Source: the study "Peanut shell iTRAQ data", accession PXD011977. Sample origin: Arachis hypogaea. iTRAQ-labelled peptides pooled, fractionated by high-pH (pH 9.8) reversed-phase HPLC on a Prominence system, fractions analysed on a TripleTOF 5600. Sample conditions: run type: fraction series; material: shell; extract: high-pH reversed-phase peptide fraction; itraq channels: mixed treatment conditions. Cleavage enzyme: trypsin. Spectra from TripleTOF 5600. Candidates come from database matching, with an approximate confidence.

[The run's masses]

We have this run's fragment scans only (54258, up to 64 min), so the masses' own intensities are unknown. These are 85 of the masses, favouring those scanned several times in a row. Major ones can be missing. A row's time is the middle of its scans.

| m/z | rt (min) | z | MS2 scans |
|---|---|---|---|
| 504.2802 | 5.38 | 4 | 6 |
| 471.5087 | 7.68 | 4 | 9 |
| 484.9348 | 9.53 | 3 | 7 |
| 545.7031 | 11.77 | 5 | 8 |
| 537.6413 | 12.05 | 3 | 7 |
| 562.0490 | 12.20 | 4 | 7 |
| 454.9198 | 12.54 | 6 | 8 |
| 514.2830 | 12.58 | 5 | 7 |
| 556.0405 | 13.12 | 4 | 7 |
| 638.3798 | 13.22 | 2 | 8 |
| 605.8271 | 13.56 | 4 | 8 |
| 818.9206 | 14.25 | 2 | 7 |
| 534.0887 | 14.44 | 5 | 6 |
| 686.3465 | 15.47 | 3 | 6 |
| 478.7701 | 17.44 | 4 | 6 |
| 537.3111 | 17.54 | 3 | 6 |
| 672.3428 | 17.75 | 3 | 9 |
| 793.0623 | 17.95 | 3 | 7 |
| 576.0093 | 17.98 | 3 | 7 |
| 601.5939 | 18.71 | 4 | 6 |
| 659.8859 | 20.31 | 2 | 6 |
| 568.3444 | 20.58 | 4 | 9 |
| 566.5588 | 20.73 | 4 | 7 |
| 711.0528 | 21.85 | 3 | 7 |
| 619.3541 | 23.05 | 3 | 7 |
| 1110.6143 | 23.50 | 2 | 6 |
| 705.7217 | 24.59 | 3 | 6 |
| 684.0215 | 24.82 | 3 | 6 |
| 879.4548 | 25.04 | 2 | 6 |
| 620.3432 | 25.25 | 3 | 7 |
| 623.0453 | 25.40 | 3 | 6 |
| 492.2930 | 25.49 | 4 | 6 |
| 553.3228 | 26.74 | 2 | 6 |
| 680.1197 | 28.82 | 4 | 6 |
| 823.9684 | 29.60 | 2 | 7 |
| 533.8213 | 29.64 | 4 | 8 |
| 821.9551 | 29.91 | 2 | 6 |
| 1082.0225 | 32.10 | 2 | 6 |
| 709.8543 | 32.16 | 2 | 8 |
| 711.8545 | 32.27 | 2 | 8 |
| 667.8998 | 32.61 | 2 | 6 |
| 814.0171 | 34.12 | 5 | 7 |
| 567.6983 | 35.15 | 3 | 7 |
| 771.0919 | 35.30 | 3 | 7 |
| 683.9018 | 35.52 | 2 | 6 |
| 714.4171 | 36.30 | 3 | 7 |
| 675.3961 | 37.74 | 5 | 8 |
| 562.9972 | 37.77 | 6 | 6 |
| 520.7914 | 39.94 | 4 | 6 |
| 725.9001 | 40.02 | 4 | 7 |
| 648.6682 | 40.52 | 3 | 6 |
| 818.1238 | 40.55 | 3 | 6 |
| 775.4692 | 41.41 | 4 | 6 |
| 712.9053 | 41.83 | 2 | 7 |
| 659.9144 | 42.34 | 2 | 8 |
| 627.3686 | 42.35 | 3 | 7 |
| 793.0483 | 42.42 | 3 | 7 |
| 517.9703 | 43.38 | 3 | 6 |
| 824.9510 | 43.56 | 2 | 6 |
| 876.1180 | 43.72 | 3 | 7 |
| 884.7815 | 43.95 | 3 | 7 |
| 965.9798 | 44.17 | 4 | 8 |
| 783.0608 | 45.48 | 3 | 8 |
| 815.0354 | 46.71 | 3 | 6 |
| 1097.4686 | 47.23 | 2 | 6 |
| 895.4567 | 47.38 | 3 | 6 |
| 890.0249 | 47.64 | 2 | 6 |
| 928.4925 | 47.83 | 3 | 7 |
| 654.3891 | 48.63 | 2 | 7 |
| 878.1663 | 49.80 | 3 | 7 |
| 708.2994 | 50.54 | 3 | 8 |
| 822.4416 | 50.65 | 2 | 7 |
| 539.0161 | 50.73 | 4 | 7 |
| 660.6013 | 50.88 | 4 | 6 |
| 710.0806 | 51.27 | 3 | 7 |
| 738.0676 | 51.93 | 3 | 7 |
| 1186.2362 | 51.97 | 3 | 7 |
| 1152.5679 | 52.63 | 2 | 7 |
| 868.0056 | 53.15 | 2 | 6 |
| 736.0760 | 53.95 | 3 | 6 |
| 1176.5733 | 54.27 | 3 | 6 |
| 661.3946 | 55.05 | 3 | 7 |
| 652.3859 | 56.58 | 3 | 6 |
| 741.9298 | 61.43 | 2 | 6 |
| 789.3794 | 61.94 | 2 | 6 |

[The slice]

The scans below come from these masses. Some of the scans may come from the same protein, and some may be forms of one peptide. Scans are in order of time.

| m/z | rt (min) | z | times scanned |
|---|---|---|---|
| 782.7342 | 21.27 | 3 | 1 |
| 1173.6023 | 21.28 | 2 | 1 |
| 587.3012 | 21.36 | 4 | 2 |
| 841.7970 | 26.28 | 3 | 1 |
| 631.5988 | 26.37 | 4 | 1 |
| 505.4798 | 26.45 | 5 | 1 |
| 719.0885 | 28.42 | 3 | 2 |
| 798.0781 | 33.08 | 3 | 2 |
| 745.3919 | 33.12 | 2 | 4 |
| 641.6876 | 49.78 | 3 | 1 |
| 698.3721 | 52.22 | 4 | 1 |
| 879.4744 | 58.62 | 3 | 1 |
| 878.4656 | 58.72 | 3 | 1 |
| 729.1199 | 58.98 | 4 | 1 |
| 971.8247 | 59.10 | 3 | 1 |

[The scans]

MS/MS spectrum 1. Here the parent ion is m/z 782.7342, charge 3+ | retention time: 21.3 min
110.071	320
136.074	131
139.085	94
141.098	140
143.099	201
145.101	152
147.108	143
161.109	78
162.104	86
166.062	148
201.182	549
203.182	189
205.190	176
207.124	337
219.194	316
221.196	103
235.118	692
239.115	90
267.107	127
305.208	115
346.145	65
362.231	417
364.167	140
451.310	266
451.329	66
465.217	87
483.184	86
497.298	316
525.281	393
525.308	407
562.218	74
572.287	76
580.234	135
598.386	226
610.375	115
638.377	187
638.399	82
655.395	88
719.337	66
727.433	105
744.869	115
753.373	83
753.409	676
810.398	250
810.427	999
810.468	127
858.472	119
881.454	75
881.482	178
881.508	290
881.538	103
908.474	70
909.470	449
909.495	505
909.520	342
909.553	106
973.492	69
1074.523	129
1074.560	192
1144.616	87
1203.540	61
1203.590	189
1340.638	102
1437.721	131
Top candidate: [+304.2054]-GYIDGVPHETDMEFK[+304.2054]
Assignment confidence: very high
Alternative assignments: none
From: Enoyl reductase (ER) domain-containing protein (Ahy_A04g017086, A0A445D9V6)
Annotated peaks:
110.071	320	imm(H)
136.074	131	imm(Y)
139.085	94	?
141.098	140	?
143.099	201	?
145.101	152	?
147.108	143	?
161.109	78	?
162.104	86	?
166.062	148	?
201.182	549	?
203.182	189	?
205.190	176	?
207.124	337	int PH-CO
219.194	316	?
221.196	103	?
235.118	692	int PH
239.115	90	int HE-CO
267.107	127	int HE
305.208	115	?
346.145	65	?
362.231	417	b1
364.167	140	?
451.310	266	y1
451.329	66	?
465.217	87	?
483.184	86	int HETD
497.298	316	a2
525.281	393	?
525.308	407	?
562.218	74	?
572.287	76	?
580.234	135	int PHETD
598.386	226	y2
610.375	115	a3
638.377	187	b3
638.399	82	?
655.395	88	?
719.337	66	?
727.433	105	y3
744.869	115	b11²⁺
753.373	83	?
753.409	676	b4
810.398	250	b12²⁺
810.427	999	b5
810.468	127	?
858.472	119	y4
881.454	75	?
881.482	178	?
881.508	290	a6
881.538	103	?
908.474	70	?
909.470	449	?
909.495	505	b6
909.520	342	?
909.553	106	?
973.492	69	y5
1074.523	129	?
1074.560	192	y6
1144.616	87	?
1203.540	61	?
1203.590	189	y7
1340.638	102	y8
1437.721	131	y9

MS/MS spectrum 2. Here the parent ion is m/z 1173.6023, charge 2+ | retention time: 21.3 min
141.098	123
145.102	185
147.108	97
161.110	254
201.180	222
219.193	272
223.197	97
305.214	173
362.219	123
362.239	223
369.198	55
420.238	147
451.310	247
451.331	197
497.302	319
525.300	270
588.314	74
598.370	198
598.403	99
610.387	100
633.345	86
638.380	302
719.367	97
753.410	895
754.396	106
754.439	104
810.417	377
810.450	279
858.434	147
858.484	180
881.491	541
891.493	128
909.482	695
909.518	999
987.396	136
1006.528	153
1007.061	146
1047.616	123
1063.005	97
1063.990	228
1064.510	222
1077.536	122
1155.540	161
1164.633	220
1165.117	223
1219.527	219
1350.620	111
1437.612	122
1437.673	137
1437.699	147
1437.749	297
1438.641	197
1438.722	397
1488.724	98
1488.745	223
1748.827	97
Same neutral mass as scan 1, in a different charge state and at about the same time. Shared peaks include that scan's b1, b3, b4, b5, b6, y1, y4 and y9.
Top candidate: [+304.2054]-GYIDGVPHETDMEFK[+304.2054]
Assignment confidence: very high
Alternative assignments: none
From: Enoyl reductase (ER) domain-containing protein (Ahy_A04g017086, A0A445D9V6)
Annotated peaks:
141.098	123	?
145.102	185	?
147.108	97	?
161.110	254	?
201.180	222	?
219.193	272	?
223.197	97	?
305.214	173	intact tag
362.219	123	?
362.239	223	b1
369.198	55	?
420.238	147	?
451.310	247	y1
451.331	197	?
497.302	319	a2
525.300	270	b2
588.314	74	?
598.370	198	?
598.403	99	?
610.387	100	a3
633.345	86	?
638.380	302	b3
719.367	97	y9²⁺
753.410	895	b4
754.396	106	?
754.439	104	?
810.417	377	b5
810.450	279	?
858.434	147	?
858.484	180	y4
881.491	541	?
891.493	128	b6-H2O
909.482	695	b6
909.518	999	?
987.396	136	?
1006.528	153	?
1007.061	146	?
1047.616	123	?
1063.005	97	?
1063.990	228	?
1064.510	222	?
1077.536	122	?
1155.540	161	?
1164.633	220	?
1165.117	223	?
1219.527	219	?
1350.620	111	?
1437.612	122	?
1437.673	137	?
1437.699	147	y9
1437.749	297	?
1438.641	197	?
1438.722	397	?
1488.724	98	b11
1488.745	223	?
1748.827	97	b13

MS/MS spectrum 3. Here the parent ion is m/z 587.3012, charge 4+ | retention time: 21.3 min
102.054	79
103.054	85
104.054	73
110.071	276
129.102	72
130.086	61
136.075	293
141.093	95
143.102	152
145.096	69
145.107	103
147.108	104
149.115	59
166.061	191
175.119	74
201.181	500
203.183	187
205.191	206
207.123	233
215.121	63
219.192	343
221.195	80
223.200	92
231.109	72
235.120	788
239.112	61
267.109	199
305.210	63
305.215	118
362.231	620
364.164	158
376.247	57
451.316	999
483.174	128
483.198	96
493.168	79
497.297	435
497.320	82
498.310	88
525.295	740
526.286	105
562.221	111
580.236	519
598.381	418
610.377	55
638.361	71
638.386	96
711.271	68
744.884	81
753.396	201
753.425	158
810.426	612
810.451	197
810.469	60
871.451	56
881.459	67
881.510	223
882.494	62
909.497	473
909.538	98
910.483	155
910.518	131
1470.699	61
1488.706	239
Same neutral mass as scan 1, at another charge and at about the same time. The peaks in common include that scan's b1, b3, b4, b5, b6, y1 and y2.
Top candidate: [+304.2054]-GYIDGVPHETDMEFK[+304.2054]
Assignment confidence: very high
Alternative assignments: none
From: Enoyl reductase (ER) domain-containing protein (Ahy_A04g017086, A0A445D9V6)
Annotated peaks:
102.054	79	imm(E)
103.054	85	?
104.054	73	imm(M)
110.071	276	imm(H)
129.102	72	?
130.086	61	?
136.075	293	imm(Y)
141.093	95	?
143.102	152	?
145.096	69	?
145.107	103	?
147.108	104	?
149.115	59	?
166.061	191	?
175.119	74	?
201.181	500	?
203.183	187	?
205.191	206	?
207.123	233	?
215.121	63	?
219.192	343	?
221.195	80	?
223.200	92	?
231.109	72	?
235.120	788	?
239.112	61	int HE-CO
267.109	199	int HE
305.210	63	intact tag
305.215	118	?
362.231	620	b1
364.164	158	?
376.247	57	?
451.316	999	y1
483.174	128	?
483.198	96	?
493.168	79	?
497.297	435	a2
497.320	82	?
498.310	88	?
525.295	740	b2
526.286	105	?
562.221	111	?
580.236	519	int PHETD
598.381	418	y2
610.377	55	a3
638.361	71	?
638.386	96	b3
711.271	68	int PHETDM
744.884	81	?
753.396	201	b4
753.425	158	?
810.426	612	b5
810.451	197	?
810.469	60	?
871.451	56	?
881.459	67	?
881.510	223	?
882.494	62	?
909.497	473	b6
909.538	98	?
910.483	155	?
910.518	131	?
1470.699	61	b11-H2O
1488.706	239	b11

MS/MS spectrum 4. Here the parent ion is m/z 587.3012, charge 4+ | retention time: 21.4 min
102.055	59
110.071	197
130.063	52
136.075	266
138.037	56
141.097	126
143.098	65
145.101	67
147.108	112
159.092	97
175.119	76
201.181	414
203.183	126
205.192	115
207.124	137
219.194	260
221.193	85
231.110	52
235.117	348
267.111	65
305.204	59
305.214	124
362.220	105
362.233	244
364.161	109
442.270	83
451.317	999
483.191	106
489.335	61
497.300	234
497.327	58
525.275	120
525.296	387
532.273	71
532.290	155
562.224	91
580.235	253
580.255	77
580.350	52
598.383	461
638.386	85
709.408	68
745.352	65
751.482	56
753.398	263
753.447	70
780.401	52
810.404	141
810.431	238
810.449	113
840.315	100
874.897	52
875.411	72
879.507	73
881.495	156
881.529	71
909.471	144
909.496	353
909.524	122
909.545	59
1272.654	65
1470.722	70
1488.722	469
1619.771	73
The same precursor as scan 3 and at about the same time. Shared peaks include scan 3's b2, b3, b4, b5, b6, b11, y1 and y2.
Top candidate: [+304.2054]-GYIDGVPHETDMEFK[+304.2054]
Assignment confidence: very high
Alternative assignments: none
From: Enoyl reductase (ER) domain-containing protein (Ahy_A04g017086, A0A445D9V6)
Annotated peaks:
102.055	59	imm(E)
110.071	197	imm(H)
130.063	52	?
136.075	266	imm(Y)
138.037	56	?
141.097	126	?
143.098	65	?
145.101	67	?
147.108	112	?
159.092	97	?
175.119	76	?
201.181	414	?
203.183	126	?
205.192	115	?
207.124	137	int PH-CO
219.194	260	?
221.193	85	?
231.110	52	?
235.117	348	int PH
267.111	65	?
305.204	59	?
305.214	124	intact tag
362.220	105	?
362.233	244	b1
364.161	109	int PHE
442.270	83	?
451.317	999	y1
483.191	106	?
489.335	61	?
497.300	234	a2
497.327	58	?
525.275	120	?
525.296	387	b2
532.273	71	?
532.290	155	?
562.224	91	?
580.235	253	int PHETD
580.255	77	?
580.350	52	?
598.383	461	y2
638.386	85	b3
709.408	68	y3-H2O
745.352	65	?
751.482	56	?
753.398	263	b4
753.447	70	?
780.401	52	?
810.404	141	b12²⁺
810.431	238	b5
810.449	113	?
840.315	100	?
874.897	52	b13²⁺
875.411	72	?
879.507	73	?
881.495	156	a6
881.529	71	?
909.471	144	?
909.496	353	b6
909.524	122	?
909.545	59	?
1272.654	65	b9
1470.722	70	b11-H2O
1488.722	469	b11
1619.771	73	b12

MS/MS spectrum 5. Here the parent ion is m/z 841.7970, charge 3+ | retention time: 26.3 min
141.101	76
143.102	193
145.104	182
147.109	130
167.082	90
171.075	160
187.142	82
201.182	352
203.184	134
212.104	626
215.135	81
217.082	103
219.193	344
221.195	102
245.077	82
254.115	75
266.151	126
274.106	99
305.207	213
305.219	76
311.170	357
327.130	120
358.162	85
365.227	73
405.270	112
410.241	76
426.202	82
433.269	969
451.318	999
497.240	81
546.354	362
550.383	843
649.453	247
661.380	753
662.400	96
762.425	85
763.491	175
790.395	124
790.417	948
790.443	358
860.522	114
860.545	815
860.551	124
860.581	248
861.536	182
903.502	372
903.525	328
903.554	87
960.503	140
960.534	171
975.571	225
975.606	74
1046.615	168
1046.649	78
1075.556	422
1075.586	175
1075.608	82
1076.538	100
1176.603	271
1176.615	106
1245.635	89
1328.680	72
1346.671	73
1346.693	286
Top candidate: [+304.2054]-QLDELGDTSTLADPNVVK[+304.2054]
Assignment confidence: very high
Alternative assignments: none
From: acetate--CoA ligase (Ahy_A06g029363, A0A445CT72)
Annotated peaks:
141.101	76	?
143.102	193	?
145.104	182	?
147.109	130	?
167.082	90	?
171.075	160	?
187.142	82	?
201.182	352	?
203.184	134	?
212.104	626	int PN
215.135	81	?
217.082	103	int DT
219.193	344	?
221.195	102	?
245.077	82	int DE
254.115	75	?
266.151	126	?
274.106	99	?
305.207	213	?
305.219	76	?
311.170	357	int PNV
327.130	120	int DPN
358.162	85	int LDE
365.227	73	?
405.270	112	a1
410.241	76	int PNVV
426.202	82	?
433.269	969	b1
451.318	999	y1
497.240	81	?
546.354	362	b2
550.383	843	y2
649.453	247	y3
661.380	753	b3
662.400	96	?
762.425	85	a4
763.491	175	y4
790.395	124	?
790.417	948	b4
790.443	358	?
860.522	114	?
860.545	815	?
860.551	124	y5
860.581	248	?
861.536	182	?
903.502	372	b5
903.525	328	?
903.554	87	?
960.503	140	?
960.534	171	b6
975.571	225	y6
975.606	74	?
1046.615	168	y7
1046.649	78	?
1075.556	422	b7
1075.586	175	?
1075.608	82	?
1076.538	100	?
1176.603	271	b8
1176.615	106	?
1245.635	89	b9-H2O
1328.680	72	?
1346.671	73	b10-H2O
1346.693	286	?

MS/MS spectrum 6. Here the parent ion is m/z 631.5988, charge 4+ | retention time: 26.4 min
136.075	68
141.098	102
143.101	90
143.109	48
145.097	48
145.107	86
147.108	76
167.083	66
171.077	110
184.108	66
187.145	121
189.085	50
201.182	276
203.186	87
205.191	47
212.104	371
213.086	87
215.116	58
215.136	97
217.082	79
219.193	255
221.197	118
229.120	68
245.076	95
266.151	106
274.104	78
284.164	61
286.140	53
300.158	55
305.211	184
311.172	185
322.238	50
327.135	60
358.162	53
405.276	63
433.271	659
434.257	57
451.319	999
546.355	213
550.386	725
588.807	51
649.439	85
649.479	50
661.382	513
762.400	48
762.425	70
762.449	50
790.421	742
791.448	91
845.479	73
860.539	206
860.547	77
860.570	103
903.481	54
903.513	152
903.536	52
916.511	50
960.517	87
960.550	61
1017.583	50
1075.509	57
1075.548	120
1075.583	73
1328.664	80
Same neutral mass as scan 5, at another charge and at about the same time. The peaks in common include scan 5's b3, b4, b5, b6, b7, y1, y2 and y5.
Top candidate: [+304.2054]-QLDELGDTSTLADPNVVK[+304.2054]
Assignment confidence: very high
Alternative assignments: none
From: acetate--CoA ligase (Ahy_A06g029363, A0A445CT72)
Annotated peaks:
136.075	68	?
141.098	102	?
143.101	90	?
143.109	48	?
145.097	48	?
145.107	86	?
147.108	76	?
167.083	66	?
171.077	110	int TS-H2O
184.108	66	int PN-CO
187.145	121	?
189.085	50	int TS
201.182	276	?
203.186	87	?
205.191	47	?
212.104	371	int PN
213.086	87	int DP
215.116	58	?
215.136	97	?
217.082	79	int DT
219.193	255	?
221.197	118	?
229.120	68	int LD
245.076	95	int DE
266.151	106	?
274.104	78	int GDT
284.164	61	?
286.140	53	int LGD
300.158	55	int ELG
305.211	184	intact tag
311.172	185	int PNV
322.238	50	?
327.135	60	?
358.162	53	int LDE
405.276	63	a1
433.271	659	b1
434.257	57	?
451.319	999	y1
546.355	213	b2
550.386	725	y2
588.807	51	?
649.439	85	?
649.479	50	?
661.382	513	b3
762.400	48	?
762.425	70	a4
762.449	50	?
790.421	742	b4
791.448	91	?
845.479	73	?
860.539	206	?
860.547	77	y5
860.570	103	?
903.481	54	?
903.513	152	b5
903.536	52	?
916.511	50	?
960.517	87	b6
960.550	61	?
1017.583	50	?
1075.509	57	?
1075.548	120	b7
1075.583	73	?
1328.664	80	?

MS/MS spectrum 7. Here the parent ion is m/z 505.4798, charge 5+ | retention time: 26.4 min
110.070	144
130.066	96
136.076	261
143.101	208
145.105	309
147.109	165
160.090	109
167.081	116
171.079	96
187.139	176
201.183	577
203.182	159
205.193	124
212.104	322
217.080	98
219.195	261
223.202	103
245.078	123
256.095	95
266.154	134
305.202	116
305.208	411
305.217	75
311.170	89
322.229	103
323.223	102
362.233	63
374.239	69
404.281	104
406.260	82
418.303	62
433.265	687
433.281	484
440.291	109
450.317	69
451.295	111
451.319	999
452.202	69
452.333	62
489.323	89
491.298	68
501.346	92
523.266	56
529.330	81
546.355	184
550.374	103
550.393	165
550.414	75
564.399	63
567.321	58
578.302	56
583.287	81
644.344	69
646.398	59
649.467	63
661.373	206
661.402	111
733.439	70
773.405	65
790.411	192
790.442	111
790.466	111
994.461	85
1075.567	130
Same neutral mass as scan 6, at another charge and at about the same time. The peaks in common include scan 6's b1, b2, b3, b4, b7, y1 and y2.
Top candidate: [+304.2054]-QLDELGDTSTLADPNVVK[+304.2054]
Assignment confidence: high
Alternative assignments: none
From: acetate--CoA ligase (Ahy_A06g029363, A0A445CT72)
Annotated peaks:
110.070	144	?
130.066	96	?
136.076	261	?
143.101	208	?
145.105	309	?
147.109	165	?
160.090	109	?
167.081	116	?
171.079	96	?
187.139	176	?
201.183	577	?
203.182	159	?
205.193	124	?
212.104	322	?
217.080	98	?
219.195	261	?
223.202	103	?
245.078	123	?
256.095	95	?
266.154	134	?
305.202	116	?
305.208	411	?
305.217	75	?
311.170	89	int PNV
322.229	103	?
323.223	102	?
362.233	63	?
374.239	69	?
404.281	104	?
406.260	82	?
418.303	62	?
433.265	687	b1
433.281	484	?
440.291	109	?
450.317	69	?
451.295	111	?
451.319	999	y1
452.202	69	?
452.333	62	?
489.323	89	?
491.298	68	?
501.346	92	?
523.266	56	?
529.330	81	b2-NH3
546.355	184	b2
550.374	103	?
550.393	165	y2
550.414	75	?
564.399	63	?
567.321	58	?
578.302	56	?
583.287	81	?
644.344	69	b3-NH3
646.398	59	?
649.467	63	y3
661.373	206	b3
661.402	111	?
733.439	70	?
773.405	65	b4-NH3
790.411	192	b4
790.442	111	?
790.466	111	?
994.461	85	?
1075.567	130	b7

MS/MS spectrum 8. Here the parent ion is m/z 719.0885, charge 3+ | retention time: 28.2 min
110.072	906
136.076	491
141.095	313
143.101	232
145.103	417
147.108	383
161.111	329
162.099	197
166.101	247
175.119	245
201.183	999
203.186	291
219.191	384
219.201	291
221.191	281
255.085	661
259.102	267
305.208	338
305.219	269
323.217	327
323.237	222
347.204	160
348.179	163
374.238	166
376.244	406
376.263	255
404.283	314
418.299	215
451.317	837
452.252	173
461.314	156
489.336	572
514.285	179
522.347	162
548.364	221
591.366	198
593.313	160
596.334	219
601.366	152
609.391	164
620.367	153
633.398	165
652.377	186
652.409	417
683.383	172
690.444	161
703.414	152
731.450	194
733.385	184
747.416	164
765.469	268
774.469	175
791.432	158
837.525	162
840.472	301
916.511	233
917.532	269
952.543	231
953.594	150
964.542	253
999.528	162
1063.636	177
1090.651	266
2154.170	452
Top candidate: no reliable match

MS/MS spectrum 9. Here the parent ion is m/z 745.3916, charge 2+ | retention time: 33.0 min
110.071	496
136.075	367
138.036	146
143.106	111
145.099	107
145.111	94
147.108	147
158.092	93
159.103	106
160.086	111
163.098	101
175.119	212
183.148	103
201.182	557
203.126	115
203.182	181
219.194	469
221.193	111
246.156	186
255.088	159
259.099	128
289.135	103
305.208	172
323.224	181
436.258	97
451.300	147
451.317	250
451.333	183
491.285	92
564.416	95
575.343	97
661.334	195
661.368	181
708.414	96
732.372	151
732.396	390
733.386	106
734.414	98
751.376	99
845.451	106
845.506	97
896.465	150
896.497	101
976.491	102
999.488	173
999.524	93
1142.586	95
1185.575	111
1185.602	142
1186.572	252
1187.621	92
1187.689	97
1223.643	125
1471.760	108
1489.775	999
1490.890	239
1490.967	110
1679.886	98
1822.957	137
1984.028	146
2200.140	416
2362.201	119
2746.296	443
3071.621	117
Top candidate: [+304.2054]-WTFTGAFEAR
Assignment confidence: high
Alternative assignments: none
From: a variant or close relative of Pyruvate kinase (Ahy_A02g005572, A0A445E7K7)
Annotated peaks:
110.071	496	?
136.075	367	?
138.036	146	?
143.106	111	?
145.099	107	?
145.111	94	?
147.108	147	?
158.092	93	y1-NH3
159.103	106	?
160.086	111	?
163.098	101	?
175.119	212	y1
183.148	103	?
201.182	557	?
203.126	115	?
203.182	181	?
219.194	469	?
221.193	111	?
246.156	186	y2
255.088	159	?
259.099	128	?
289.135	103	?
305.208	172	?
323.224	181	?
436.258	97	?
451.300	147	?
451.317	250	?
451.333	183	?
491.285	92	?
564.416	95	?
575.343	97	?
661.334	195	?
661.368	181	?
708.414	96	?
732.372	151	?
732.396	390	?
733.386	106	?
734.414	98	?
751.376	99	y7
845.451	106	?
845.506	97	?
896.465	150	?
896.497	101	?
976.491	102	?
999.488	173	y9
999.524	93	?
1142.586	95	?
1185.575	111	?
1185.602	142	?
1186.572	252	?
1187.621	92	?
1187.689	97	?
1223.643	125	?
1471.760	108	?
1489.775	999	p
1490.890	239	?
1490.967	110	?
1679.886	98	?
1822.957	137	?
1984.028	146	?
2200.140	416	?
2362.201	119	?
2746.296	443	?
3071.621	117	?

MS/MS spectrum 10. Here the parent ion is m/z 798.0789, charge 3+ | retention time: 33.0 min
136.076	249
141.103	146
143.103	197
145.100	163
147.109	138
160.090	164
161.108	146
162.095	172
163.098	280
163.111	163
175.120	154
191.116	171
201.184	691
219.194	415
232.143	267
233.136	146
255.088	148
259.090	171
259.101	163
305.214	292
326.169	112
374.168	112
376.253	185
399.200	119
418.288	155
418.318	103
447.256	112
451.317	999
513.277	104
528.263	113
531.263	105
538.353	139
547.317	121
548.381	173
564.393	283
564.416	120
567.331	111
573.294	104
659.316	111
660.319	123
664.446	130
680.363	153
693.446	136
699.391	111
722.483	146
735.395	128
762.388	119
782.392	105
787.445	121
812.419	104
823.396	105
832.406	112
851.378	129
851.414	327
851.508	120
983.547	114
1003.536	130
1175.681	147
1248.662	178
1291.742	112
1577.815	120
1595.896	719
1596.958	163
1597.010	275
Top candidate: [+304.2054]-ADDSSAPFEMSVESALK[+304.2054]
Assignment confidence: high
Alternative assignments: none
From: Protein CHAPERONE-LIKE PROTEIN OF POR1 (Ahy_B09g099709, A0A444XUI6)
Annotated peaks:
136.076	249	?
141.103	146	?
143.103	197	?
145.100	163	?
147.109	138	?
160.090	164	?
161.108	146	?
162.095	172	?
163.098	280	?
163.111	163	?
175.120	154	?
191.116	171	?
201.184	691	?
219.194	415	?
232.143	267	?
233.136	146	?
255.088	148	?
259.090	171	?
259.101	163	?
305.214	292	intact tag
326.169	112	?
374.168	112	?
376.253	185	b1
399.200	119	?
418.288	155	?
418.318	103	?
447.256	112	?
451.317	999	y1
513.277	104	?
528.263	113	?
531.263	105	?
538.353	139	?
547.317	121	?
548.381	173	?
564.393	283	y2
564.416	120	?
567.331	111	?
573.294	104	?
659.316	111	?
660.319	123	?
664.446	130	?
680.363	153	?
693.446	136	?
699.391	111	?
722.483	146	y4
735.395	128	?
762.388	119	?
782.392	105	?
787.445	121	?
812.419	104	?
823.396	105	?
832.406	112	?
851.378	129	?
851.414	327	b6
851.508	120	y5
983.547	114	?
1003.536	130	?
1175.681	147	?
1248.662	178	?
1291.742	112	?
1577.815	120	?
1595.896	719	?
1596.958	163	?
1597.010	275	?

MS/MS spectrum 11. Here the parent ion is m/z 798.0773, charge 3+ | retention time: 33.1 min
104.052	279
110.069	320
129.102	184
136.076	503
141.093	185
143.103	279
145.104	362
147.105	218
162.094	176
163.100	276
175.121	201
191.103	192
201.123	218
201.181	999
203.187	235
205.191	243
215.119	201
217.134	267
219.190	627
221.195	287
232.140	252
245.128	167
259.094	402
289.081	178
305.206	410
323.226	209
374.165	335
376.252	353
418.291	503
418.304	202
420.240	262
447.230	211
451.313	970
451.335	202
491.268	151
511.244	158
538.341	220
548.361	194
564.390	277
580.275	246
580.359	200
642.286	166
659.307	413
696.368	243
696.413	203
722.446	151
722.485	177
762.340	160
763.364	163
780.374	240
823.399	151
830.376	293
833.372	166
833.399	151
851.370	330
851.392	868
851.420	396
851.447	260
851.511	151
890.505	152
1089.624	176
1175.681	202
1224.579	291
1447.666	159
Same precursor as scan 10 and at about the same time. Shared peaks include that scan's b1, y1, y4 and y5.
Top candidate: [+304.2054]-ADDSSAPFEMSVESALK[+304.2054]
Assignment confidence: very high
Alternative assignments: none
From: Protein CHAPERONE-LIKE PROTEIN OF POR1 (Ahy_B09g099709, A0A444XUI6)
Annotated peaks:
104.052	279	imm(M)
110.069	320	?
129.102	184	?
136.076	503	?
141.093	185	?
143.103	279	?
145.104	362	?
147.105	218	?
162.094	176	?
163.100	276	?
175.121	201	?
191.103	192	?
201.123	218	?
201.181	999	?
203.187	235	?
205.191	243	?
215.119	201	?
217.134	267	?
219.190	627	?
221.195	287	?
232.140	252	?
245.128	167	?
259.094	402	?
289.081	178	?
305.206	410	?
323.226	209	?
374.165	335	?
376.252	353	b1
418.291	503	?
418.304	202	?
420.240	262	?
447.230	211	?
451.313	970	y1
451.335	202	?
491.268	151	b2
511.244	158	?
538.341	220	?
548.361	194	?
564.390	277	?
580.275	246	?
580.359	200	?
642.286	166	?
659.307	413	?
696.368	243	?
696.413	203	?
722.446	151	?
722.485	177	y4
762.340	160	?
763.364	163	?
780.374	240	b5
823.399	151	?
830.376	293	?
833.372	166	?
833.399	151	b6-H2O
851.370	330	?
851.392	868	b6
851.420	396	?
851.447	260	?
851.511	151	y5
890.505	152	?
1089.624	176	?
1175.681	202	?
1224.579	291	b9
1447.666	159	?

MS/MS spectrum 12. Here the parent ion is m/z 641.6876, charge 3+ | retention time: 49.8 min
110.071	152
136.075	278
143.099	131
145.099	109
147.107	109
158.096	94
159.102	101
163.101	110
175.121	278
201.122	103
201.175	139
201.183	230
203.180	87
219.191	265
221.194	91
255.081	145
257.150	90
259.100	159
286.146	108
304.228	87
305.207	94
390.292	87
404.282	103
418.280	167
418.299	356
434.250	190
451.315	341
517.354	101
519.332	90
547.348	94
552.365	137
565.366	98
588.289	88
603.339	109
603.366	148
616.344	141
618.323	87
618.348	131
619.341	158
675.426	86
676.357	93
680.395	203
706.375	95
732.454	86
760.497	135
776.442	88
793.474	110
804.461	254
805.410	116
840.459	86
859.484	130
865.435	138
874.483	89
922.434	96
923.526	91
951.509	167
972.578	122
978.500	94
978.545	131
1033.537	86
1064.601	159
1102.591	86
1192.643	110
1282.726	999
Top candidate: [+304.2054]-EIQEFIQLPQAFR
Assignment confidence: moderate
Alternative assignments: none
From: Radical SAM core domain-containing protein (Ahy_B07g087671, A0A444YCP7), if the peptide is right
Annotated peaks:
110.071	152	?
136.075	278	?
143.099	131	?
145.099	109	?
147.107	109	?
158.096	94	y1-NH3
159.102	101	?
163.101	110	?
175.121	278	y1
201.122	103	?
201.175	139	?
201.183	230	?
203.180	87	?
219.191	265	?
221.194	91	?
255.081	145	?
257.150	90	?
259.100	159	?
286.146	108	?
304.228	87	?
305.207	94	?
390.292	87	?
404.282	103	?
418.280	167	?
418.299	356	?
434.250	190	b1
451.315	341	?
517.354	101	?
519.332	90	?
547.348	94	b2
552.365	137	?
565.366	98	?
588.289	88	?
603.339	109	?
603.366	148	?
616.344	141	y10-NH3²⁺
618.323	87	?
618.348	131	y5
619.341	158	?
675.426	86	?
676.357	93	?
680.395	203	?
706.375	95	?
732.454	86	?
760.497	135	?
776.442	88	?
793.474	110	?
804.461	254	b4
805.410	116	?
840.459	86	?
859.484	130	y7
865.435	138	?
874.483	89	?
922.434	96	?
923.526	91	a5
951.509	167	b5
972.578	122	y8
978.500	94	?
978.545	131	?
1033.537	86	?
1064.601	159	b6
1102.591	86	y9-NH3
1192.643	110	b7
1282.726	999	?

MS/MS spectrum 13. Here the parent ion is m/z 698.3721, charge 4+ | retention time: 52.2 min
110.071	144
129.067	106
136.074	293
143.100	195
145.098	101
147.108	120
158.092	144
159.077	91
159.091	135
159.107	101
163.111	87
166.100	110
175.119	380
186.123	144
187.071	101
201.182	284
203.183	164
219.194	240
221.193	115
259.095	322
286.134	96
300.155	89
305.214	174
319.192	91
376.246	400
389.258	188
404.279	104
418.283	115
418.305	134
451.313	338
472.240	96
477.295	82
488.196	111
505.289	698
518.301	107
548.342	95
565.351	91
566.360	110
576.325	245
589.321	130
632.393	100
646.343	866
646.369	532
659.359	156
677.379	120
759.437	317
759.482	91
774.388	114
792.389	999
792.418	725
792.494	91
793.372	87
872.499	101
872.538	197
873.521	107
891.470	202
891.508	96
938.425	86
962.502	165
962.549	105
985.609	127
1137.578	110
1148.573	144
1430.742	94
Top candidate: [+304.2054]-AEATDVAN[+0.9840]AVLDGSDAILLGAETLR
Assignment confidence: high
Alternative assignments: none
From: Pyruvate kinase (Ahy_A02g005572, A0A445E7K7)
Annotated peaks:
110.071	144	?
129.067	106	int GA
136.074	293	?
143.100	195	?
145.098	101	?
147.108	120	?
158.092	144	y1-NH3
159.077	91	int AN[+0.9840]-CO
159.091	135	?
159.107	101	?
163.111	87	?
166.100	110	?
175.119	380	y1
186.123	144	y3-H2O²⁺
187.071	101	int AN[+0.9840]
201.182	284	?
203.183	164	?
219.194	240	?
221.193	115	?
259.095	322	?
286.134	96	?
300.155	89	int DAI
305.214	174	intact tag
319.192	91	?
376.246	400	b1
389.258	188	y3
404.279	104	?
418.283	115	?
418.305	134	?
451.313	338	?
472.240	96	?
477.295	82	a2
488.196	111	?
505.289	698	b2
518.301	107	y4
548.342	95	a3
565.351	91	?
566.360	110	?
576.325	245	b3
589.321	130	y5
632.393	100	?
646.343	866	y6
646.369	532	?
659.359	156	b4-H2O
677.379	120	b4
759.437	317	y7
759.482	91	?
774.388	114	b5-H2O
792.389	999	?
792.418	725	b5
792.494	91	?
793.372	87	?
872.499	101	?
872.538	197	?
873.521	107	?
891.470	202	b6
891.508	96	?
938.425	86	?
962.502	165	b7
962.549	105	?
985.609	127	y9
1137.578	110	?
1148.573	144	b9
1430.742	94	y14

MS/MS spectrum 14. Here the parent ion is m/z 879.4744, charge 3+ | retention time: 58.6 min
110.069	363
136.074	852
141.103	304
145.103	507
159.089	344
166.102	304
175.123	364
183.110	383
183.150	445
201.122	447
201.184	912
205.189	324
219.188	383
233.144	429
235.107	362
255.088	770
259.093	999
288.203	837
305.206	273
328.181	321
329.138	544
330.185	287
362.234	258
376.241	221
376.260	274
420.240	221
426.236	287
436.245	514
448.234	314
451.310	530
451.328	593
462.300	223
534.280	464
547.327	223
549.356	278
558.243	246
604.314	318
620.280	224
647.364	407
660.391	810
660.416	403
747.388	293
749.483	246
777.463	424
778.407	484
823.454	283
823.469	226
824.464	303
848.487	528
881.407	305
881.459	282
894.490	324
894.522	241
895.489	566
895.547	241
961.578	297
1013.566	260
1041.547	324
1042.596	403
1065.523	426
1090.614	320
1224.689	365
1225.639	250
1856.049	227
Top candidate: [+304.2054]-GQGIYAFVTLVDSVPYSEDLR via the M+3 peak
Assignment confidence: low
Alternative assignments: none
From: acetate--CoA ligase (Ahy_A06g029363, A0A445CT72), if the peptide is right
Annotated peaks:
110.069	363	?
136.074	852	imm(Y)
141.103	304	?
145.103	507	?
159.089	344	?
166.102	304	?
175.123	364	?
183.110	383	?
183.150	445	?
201.122	447	?
201.184	912	?
205.189	324	?
219.188	383	?
233.144	429	?
235.107	362	?
255.088	770	?
259.093	999	?
288.203	837	y2
305.206	273	?
328.181	321	?
329.138	544	?
330.185	287	?
362.234	258	b1
376.241	221	?
376.260	274	?
420.240	221	?
426.236	287	?
436.245	514	?
448.234	314	?
451.310	530	?
451.328	593	?
462.300	223	a2
534.280	464	?
547.327	223	?
549.356	278	?
558.243	246	?
604.314	318	?
620.280	224	?
647.364	407	?
660.391	810	b4
660.416	403	?
747.388	293	y13²⁺
749.483	246	?
777.463	424	?
778.407	484	?
823.454	283	?
823.469	226	b5
824.464	303	?
848.487	528	?
881.407	305	?
881.459	282	?
894.490	324	b6
894.522	241	?
895.489	566	b6 iso1
895.547	241	?
961.578	297	?
1013.566	260	a7
1041.547	324	b7
1042.596	403	?
1065.523	426	y9
1090.614	320	?
1224.689	365	?
1225.639	250	?
1856.049	227	?

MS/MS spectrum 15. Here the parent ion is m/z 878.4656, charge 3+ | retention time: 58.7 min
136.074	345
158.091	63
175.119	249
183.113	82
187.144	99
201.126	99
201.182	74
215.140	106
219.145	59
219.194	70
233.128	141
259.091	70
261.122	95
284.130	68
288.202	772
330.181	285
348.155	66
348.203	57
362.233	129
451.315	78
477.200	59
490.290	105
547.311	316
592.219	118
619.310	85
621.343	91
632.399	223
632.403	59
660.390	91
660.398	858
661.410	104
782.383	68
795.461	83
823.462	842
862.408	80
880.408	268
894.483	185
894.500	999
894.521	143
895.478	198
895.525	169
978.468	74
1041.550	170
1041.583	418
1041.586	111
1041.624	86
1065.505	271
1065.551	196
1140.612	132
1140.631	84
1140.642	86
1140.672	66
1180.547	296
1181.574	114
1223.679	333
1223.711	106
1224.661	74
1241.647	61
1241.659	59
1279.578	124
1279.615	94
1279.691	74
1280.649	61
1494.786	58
Top candidate: [+304.2054]-GQGIYAFVTLVDSVPYSEDLR
Assignment confidence: very high
Alternative assignments: none
From: acetate--CoA ligase (Ahy_A06g029363, A0A445CT72)
Annotated peaks:
136.074	345	imm(Y)
158.091	63	y1-NH3
175.119	249	y1
183.113	82	?
187.144	99	int TL-CO
201.126	99	?
201.182	74	?
215.140	106	int TL
219.145	59	?
219.194	70	?
233.128	141	int PY-CO
259.091	70	?
261.122	95	int PY
284.130	68	?
288.202	772	y2
330.181	285	?
348.155	66	int PYS
348.203	57	?
362.233	129	b1
451.315	78	?
477.200	59	int PYSE
490.290	105	b2
547.311	316	b3
592.219	118	?
619.310	85	y5
621.343	91	?
632.399	223	?
632.403	59	a4
660.390	91	?
660.398	858	b4
661.410	104	?
782.383	68	?
795.461	83	a5
823.462	842	b5
862.408	80	y7-NH3
880.408	268	?
894.483	185	?
894.500	999	b6
894.521	143	?
895.478	198	?
895.525	169	?
978.468	74	?
1041.550	170	?
1041.583	418	b7
1041.586	111	?
1041.624	86	?
1065.505	271	y9
1065.551	196	?
1140.612	132	?
1140.631	84	b8
1140.642	86	?
1140.672	66	?
1180.547	296	y10
1181.574	114	?
1223.679	333	b9-H2O
1223.711	106	?
1224.661	74	b9-NH3
1241.647	61	?
1241.659	59	b9
1279.578	124	?
1279.615	94	y11
1279.691	74	?
1280.649	61	?
1494.786	58	?

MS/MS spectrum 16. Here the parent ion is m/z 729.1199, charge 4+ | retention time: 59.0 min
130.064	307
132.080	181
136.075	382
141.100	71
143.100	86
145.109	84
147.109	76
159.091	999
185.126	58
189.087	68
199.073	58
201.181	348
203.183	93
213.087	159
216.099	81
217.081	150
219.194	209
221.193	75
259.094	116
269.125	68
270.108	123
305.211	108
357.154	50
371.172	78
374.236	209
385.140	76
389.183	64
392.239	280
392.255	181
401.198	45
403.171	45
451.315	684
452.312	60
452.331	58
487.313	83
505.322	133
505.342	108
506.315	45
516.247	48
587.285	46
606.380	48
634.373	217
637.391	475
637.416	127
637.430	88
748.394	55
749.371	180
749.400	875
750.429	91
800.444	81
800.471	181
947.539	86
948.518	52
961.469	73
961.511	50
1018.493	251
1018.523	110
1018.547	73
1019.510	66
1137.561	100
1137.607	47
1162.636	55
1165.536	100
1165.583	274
Top candidate: [+304.2054]-SIEDPDGFWSEIASQFYWK[+304.2054]
Assignment confidence: very high
Alternative assignments: none
From: acetate--CoA ligase (Ahy_A06g029363, A0A445CT72)
Annotated peaks:
130.064	307	?
132.080	181	?
136.075	382	imm(Y)
141.100	71	?
143.100	86	?
145.109	84	?
147.109	76	?
159.091	999	imm(W)
185.126	58	int IA
189.087	68	int SE-CO
199.073	58	int SE-H2O
201.181	348	?
203.183	93	?
213.087	159	int DP
216.099	81	int SQ
217.081	150	int SE
219.194	209	?
221.193	75	?
259.094	116	?
269.125	68	?
270.108	123	int PDG
305.211	108	intact tag
357.154	50	?
371.172	78	?
374.236	209	?
385.140	76	?
389.183	64	?
392.239	280	b1
392.255	181	?
401.198	45	?
403.171	45	?
451.315	684	y1
452.312	60	?
452.331	58	?
487.313	83	b2-H2O
505.322	133	b2
505.342	108	?
506.315	45	?
516.247	48	int WSEI
587.285	46	?
606.380	48	a3
634.373	217	b3
637.391	475	y2
637.416	127	?
637.430	88	?
748.394	55	?
749.371	180	?
749.400	875	b4
750.429	91	?
800.444	81	?
800.471	181	y3
947.539	86	y4
948.518	52	?
961.469	73	b6
961.511	50	?
1018.493	251	b7
1018.523	110	?
1018.547	73	?
1019.510	66	?
1137.561	100	?
1137.607	47	?
1162.636	55	y6
1165.536	100	?
1165.583	274	b8

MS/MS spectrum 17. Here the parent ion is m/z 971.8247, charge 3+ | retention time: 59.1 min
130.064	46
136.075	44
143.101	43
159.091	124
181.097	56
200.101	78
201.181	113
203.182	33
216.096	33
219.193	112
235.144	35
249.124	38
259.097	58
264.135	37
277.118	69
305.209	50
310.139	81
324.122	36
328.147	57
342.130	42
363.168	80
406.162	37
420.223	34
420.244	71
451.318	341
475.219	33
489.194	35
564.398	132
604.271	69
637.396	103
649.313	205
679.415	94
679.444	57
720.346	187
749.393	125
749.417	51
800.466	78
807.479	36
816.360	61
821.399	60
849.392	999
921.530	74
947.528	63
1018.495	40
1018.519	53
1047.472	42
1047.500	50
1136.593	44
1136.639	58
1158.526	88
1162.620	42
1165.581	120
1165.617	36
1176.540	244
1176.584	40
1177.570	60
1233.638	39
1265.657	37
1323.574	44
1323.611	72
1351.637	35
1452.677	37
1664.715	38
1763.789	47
Same neutral mass as scan 16, in a different charge state and at about the same time. Shared peaks include scan 16's b4, b7, b8, y1, y2, y3, y4 and y6.
Top candidate: [+304.2054]-SIEDPDGFWSEIASQFYWK[+304.2054]
Assignment confidence: very high
Alternative assignments: none
From: acetate--CoA ligase (Ahy_A06g029363, A0A445CT72)
Annotated peaks:
130.064	46	?
136.075	44	imm(Y)
143.101	43	?
159.091	124	imm(W)
181.097	56	?
200.101	78	?
201.181	113	?
203.182	33	?
216.096	33	?
219.193	112	?
235.144	35	?
249.124	38	?
259.097	58	?
264.135	37	?
277.118	69	?
305.209	50	?
310.139	81	?
324.122	36	?
328.147	57	?
342.130	42	int EDP
363.168	80	int SQF
406.162	37	?
420.223	34	?
420.244	71	?
451.318	341	y1
475.219	33	?
489.194	35	?
564.398	132	?
604.271	69	?
637.396	103	y2
649.313	205	?
679.415	94	?
679.444	57	?
720.346	187	?
749.393	125	b4
749.417	51	?
800.466	78	y3
807.479	36	?
816.360	61	?
821.399	60	?
849.392	999	?
921.530	74	?
947.528	63	y4
1018.495	40	b7
1018.519	53	?
1047.472	42	?
1047.500	50	?
1136.593	44	?
1136.639	58	?
1158.526	88	?
1162.620	42	y6
1165.581	120	b8
1165.617	36	?
1176.540	244	?
1176.584	40	?
1177.570	60	?
1233.638	39	y7
1265.657	37	?
1323.574	44	?
1323.611	72	?
1351.637	35	b9
1452.677	37	?
1664.715	38	?
1763.789	47	?

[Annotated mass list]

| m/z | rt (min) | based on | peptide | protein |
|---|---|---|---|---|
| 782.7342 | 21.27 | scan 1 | [+304.2054]-GYIDGVPHETDMEFK[+304.2054] | Enoyl reductase (ER) domain-containing protein (A0A445D9V6) |
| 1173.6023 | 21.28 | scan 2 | [+304.2054]-GYIDGVPHETDMEFK[+304.2054] | Enoyl reductase (ER) domain-containing protein (A0A445D9V6) |
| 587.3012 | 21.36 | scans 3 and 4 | [+304.2054]-GYIDGVPHETDMEFK[+304.2054] | Enoyl reductase (ER) domain-containing protein (A0A445D9V6) |
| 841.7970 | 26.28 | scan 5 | [+304.2054]-QLDELGDTSTLADPNVVK[+304.2054] | acetate--CoA ligase (A0A445CT72) |
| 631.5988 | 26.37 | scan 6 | [+304.2054]-QLDELGDTSTLADPNVVK[+304.2054] | acetate--CoA ligase (A0A445CT72) |
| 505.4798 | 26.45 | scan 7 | [+304.2054]-QLDELGDTSTLADPNVVK[+304.2054] | acetate--CoA ligase (A0A445CT72) |
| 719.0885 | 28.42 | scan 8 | unlabelled | - |
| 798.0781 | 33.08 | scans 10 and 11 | [+304.2054]-ADDSSAPFEMSVESALK[+304.2054] | Protein CHAPERONE-LIKE PROTEIN OF POR1 (A0A444XUI6) |
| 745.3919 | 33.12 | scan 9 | [+304.2054]-WTFTGAFEAR | a variant or close relative of Pyruvate kinase (A0A445E7K7) |
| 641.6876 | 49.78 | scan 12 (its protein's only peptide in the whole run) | [+304.2054]-EIQEFIQLPQAFR (uncertain) | Radical SAM core domain-containing protein (A0A444YCP7), if the peptide is right (rests on one peptide) |
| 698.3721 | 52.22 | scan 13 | [+304.2054]-AEATDVAN[+0.9840]AVLDGSDAILLGAETLR | Pyruvate kinase (A0A445E7K7) |
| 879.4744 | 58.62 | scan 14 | [+304.2054]-GQGIYAFVTLVDSVPYSEDLR via the M+3 peak (uncertain) | acetate--CoA ligase (A0A445CT72), if the peptide is right |
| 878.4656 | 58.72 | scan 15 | [+304.2054]-GQGIYAFVTLVDSVPYSEDLR | acetate--CoA ligase (A0A445CT72) |
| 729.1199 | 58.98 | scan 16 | [+304.2054]-SIEDPDGFWSEIASQFYWK[+304.2054] | acetate--CoA ligase (A0A445CT72) |
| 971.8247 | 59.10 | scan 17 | [+304.2054]-SIEDPDGFWSEIASQFYWK[+304.2054] | acetate--CoA ligase (A0A445CT72) |

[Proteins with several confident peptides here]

- Scans 5, 6, 7, 15, 16 and 17: 3 peptides of acetate--CoA ligase (Ahy_A06g029363, A0A445CT72). These scans cover residues 153-171, 812-832 and 878-895 of its 903 residues. Scan 14 may belong here too.
- Scans 9 and 13: 2 peptides of Pyruvate kinase (Ahy_A02g005572, A0A445E7K7) or of its close relatives.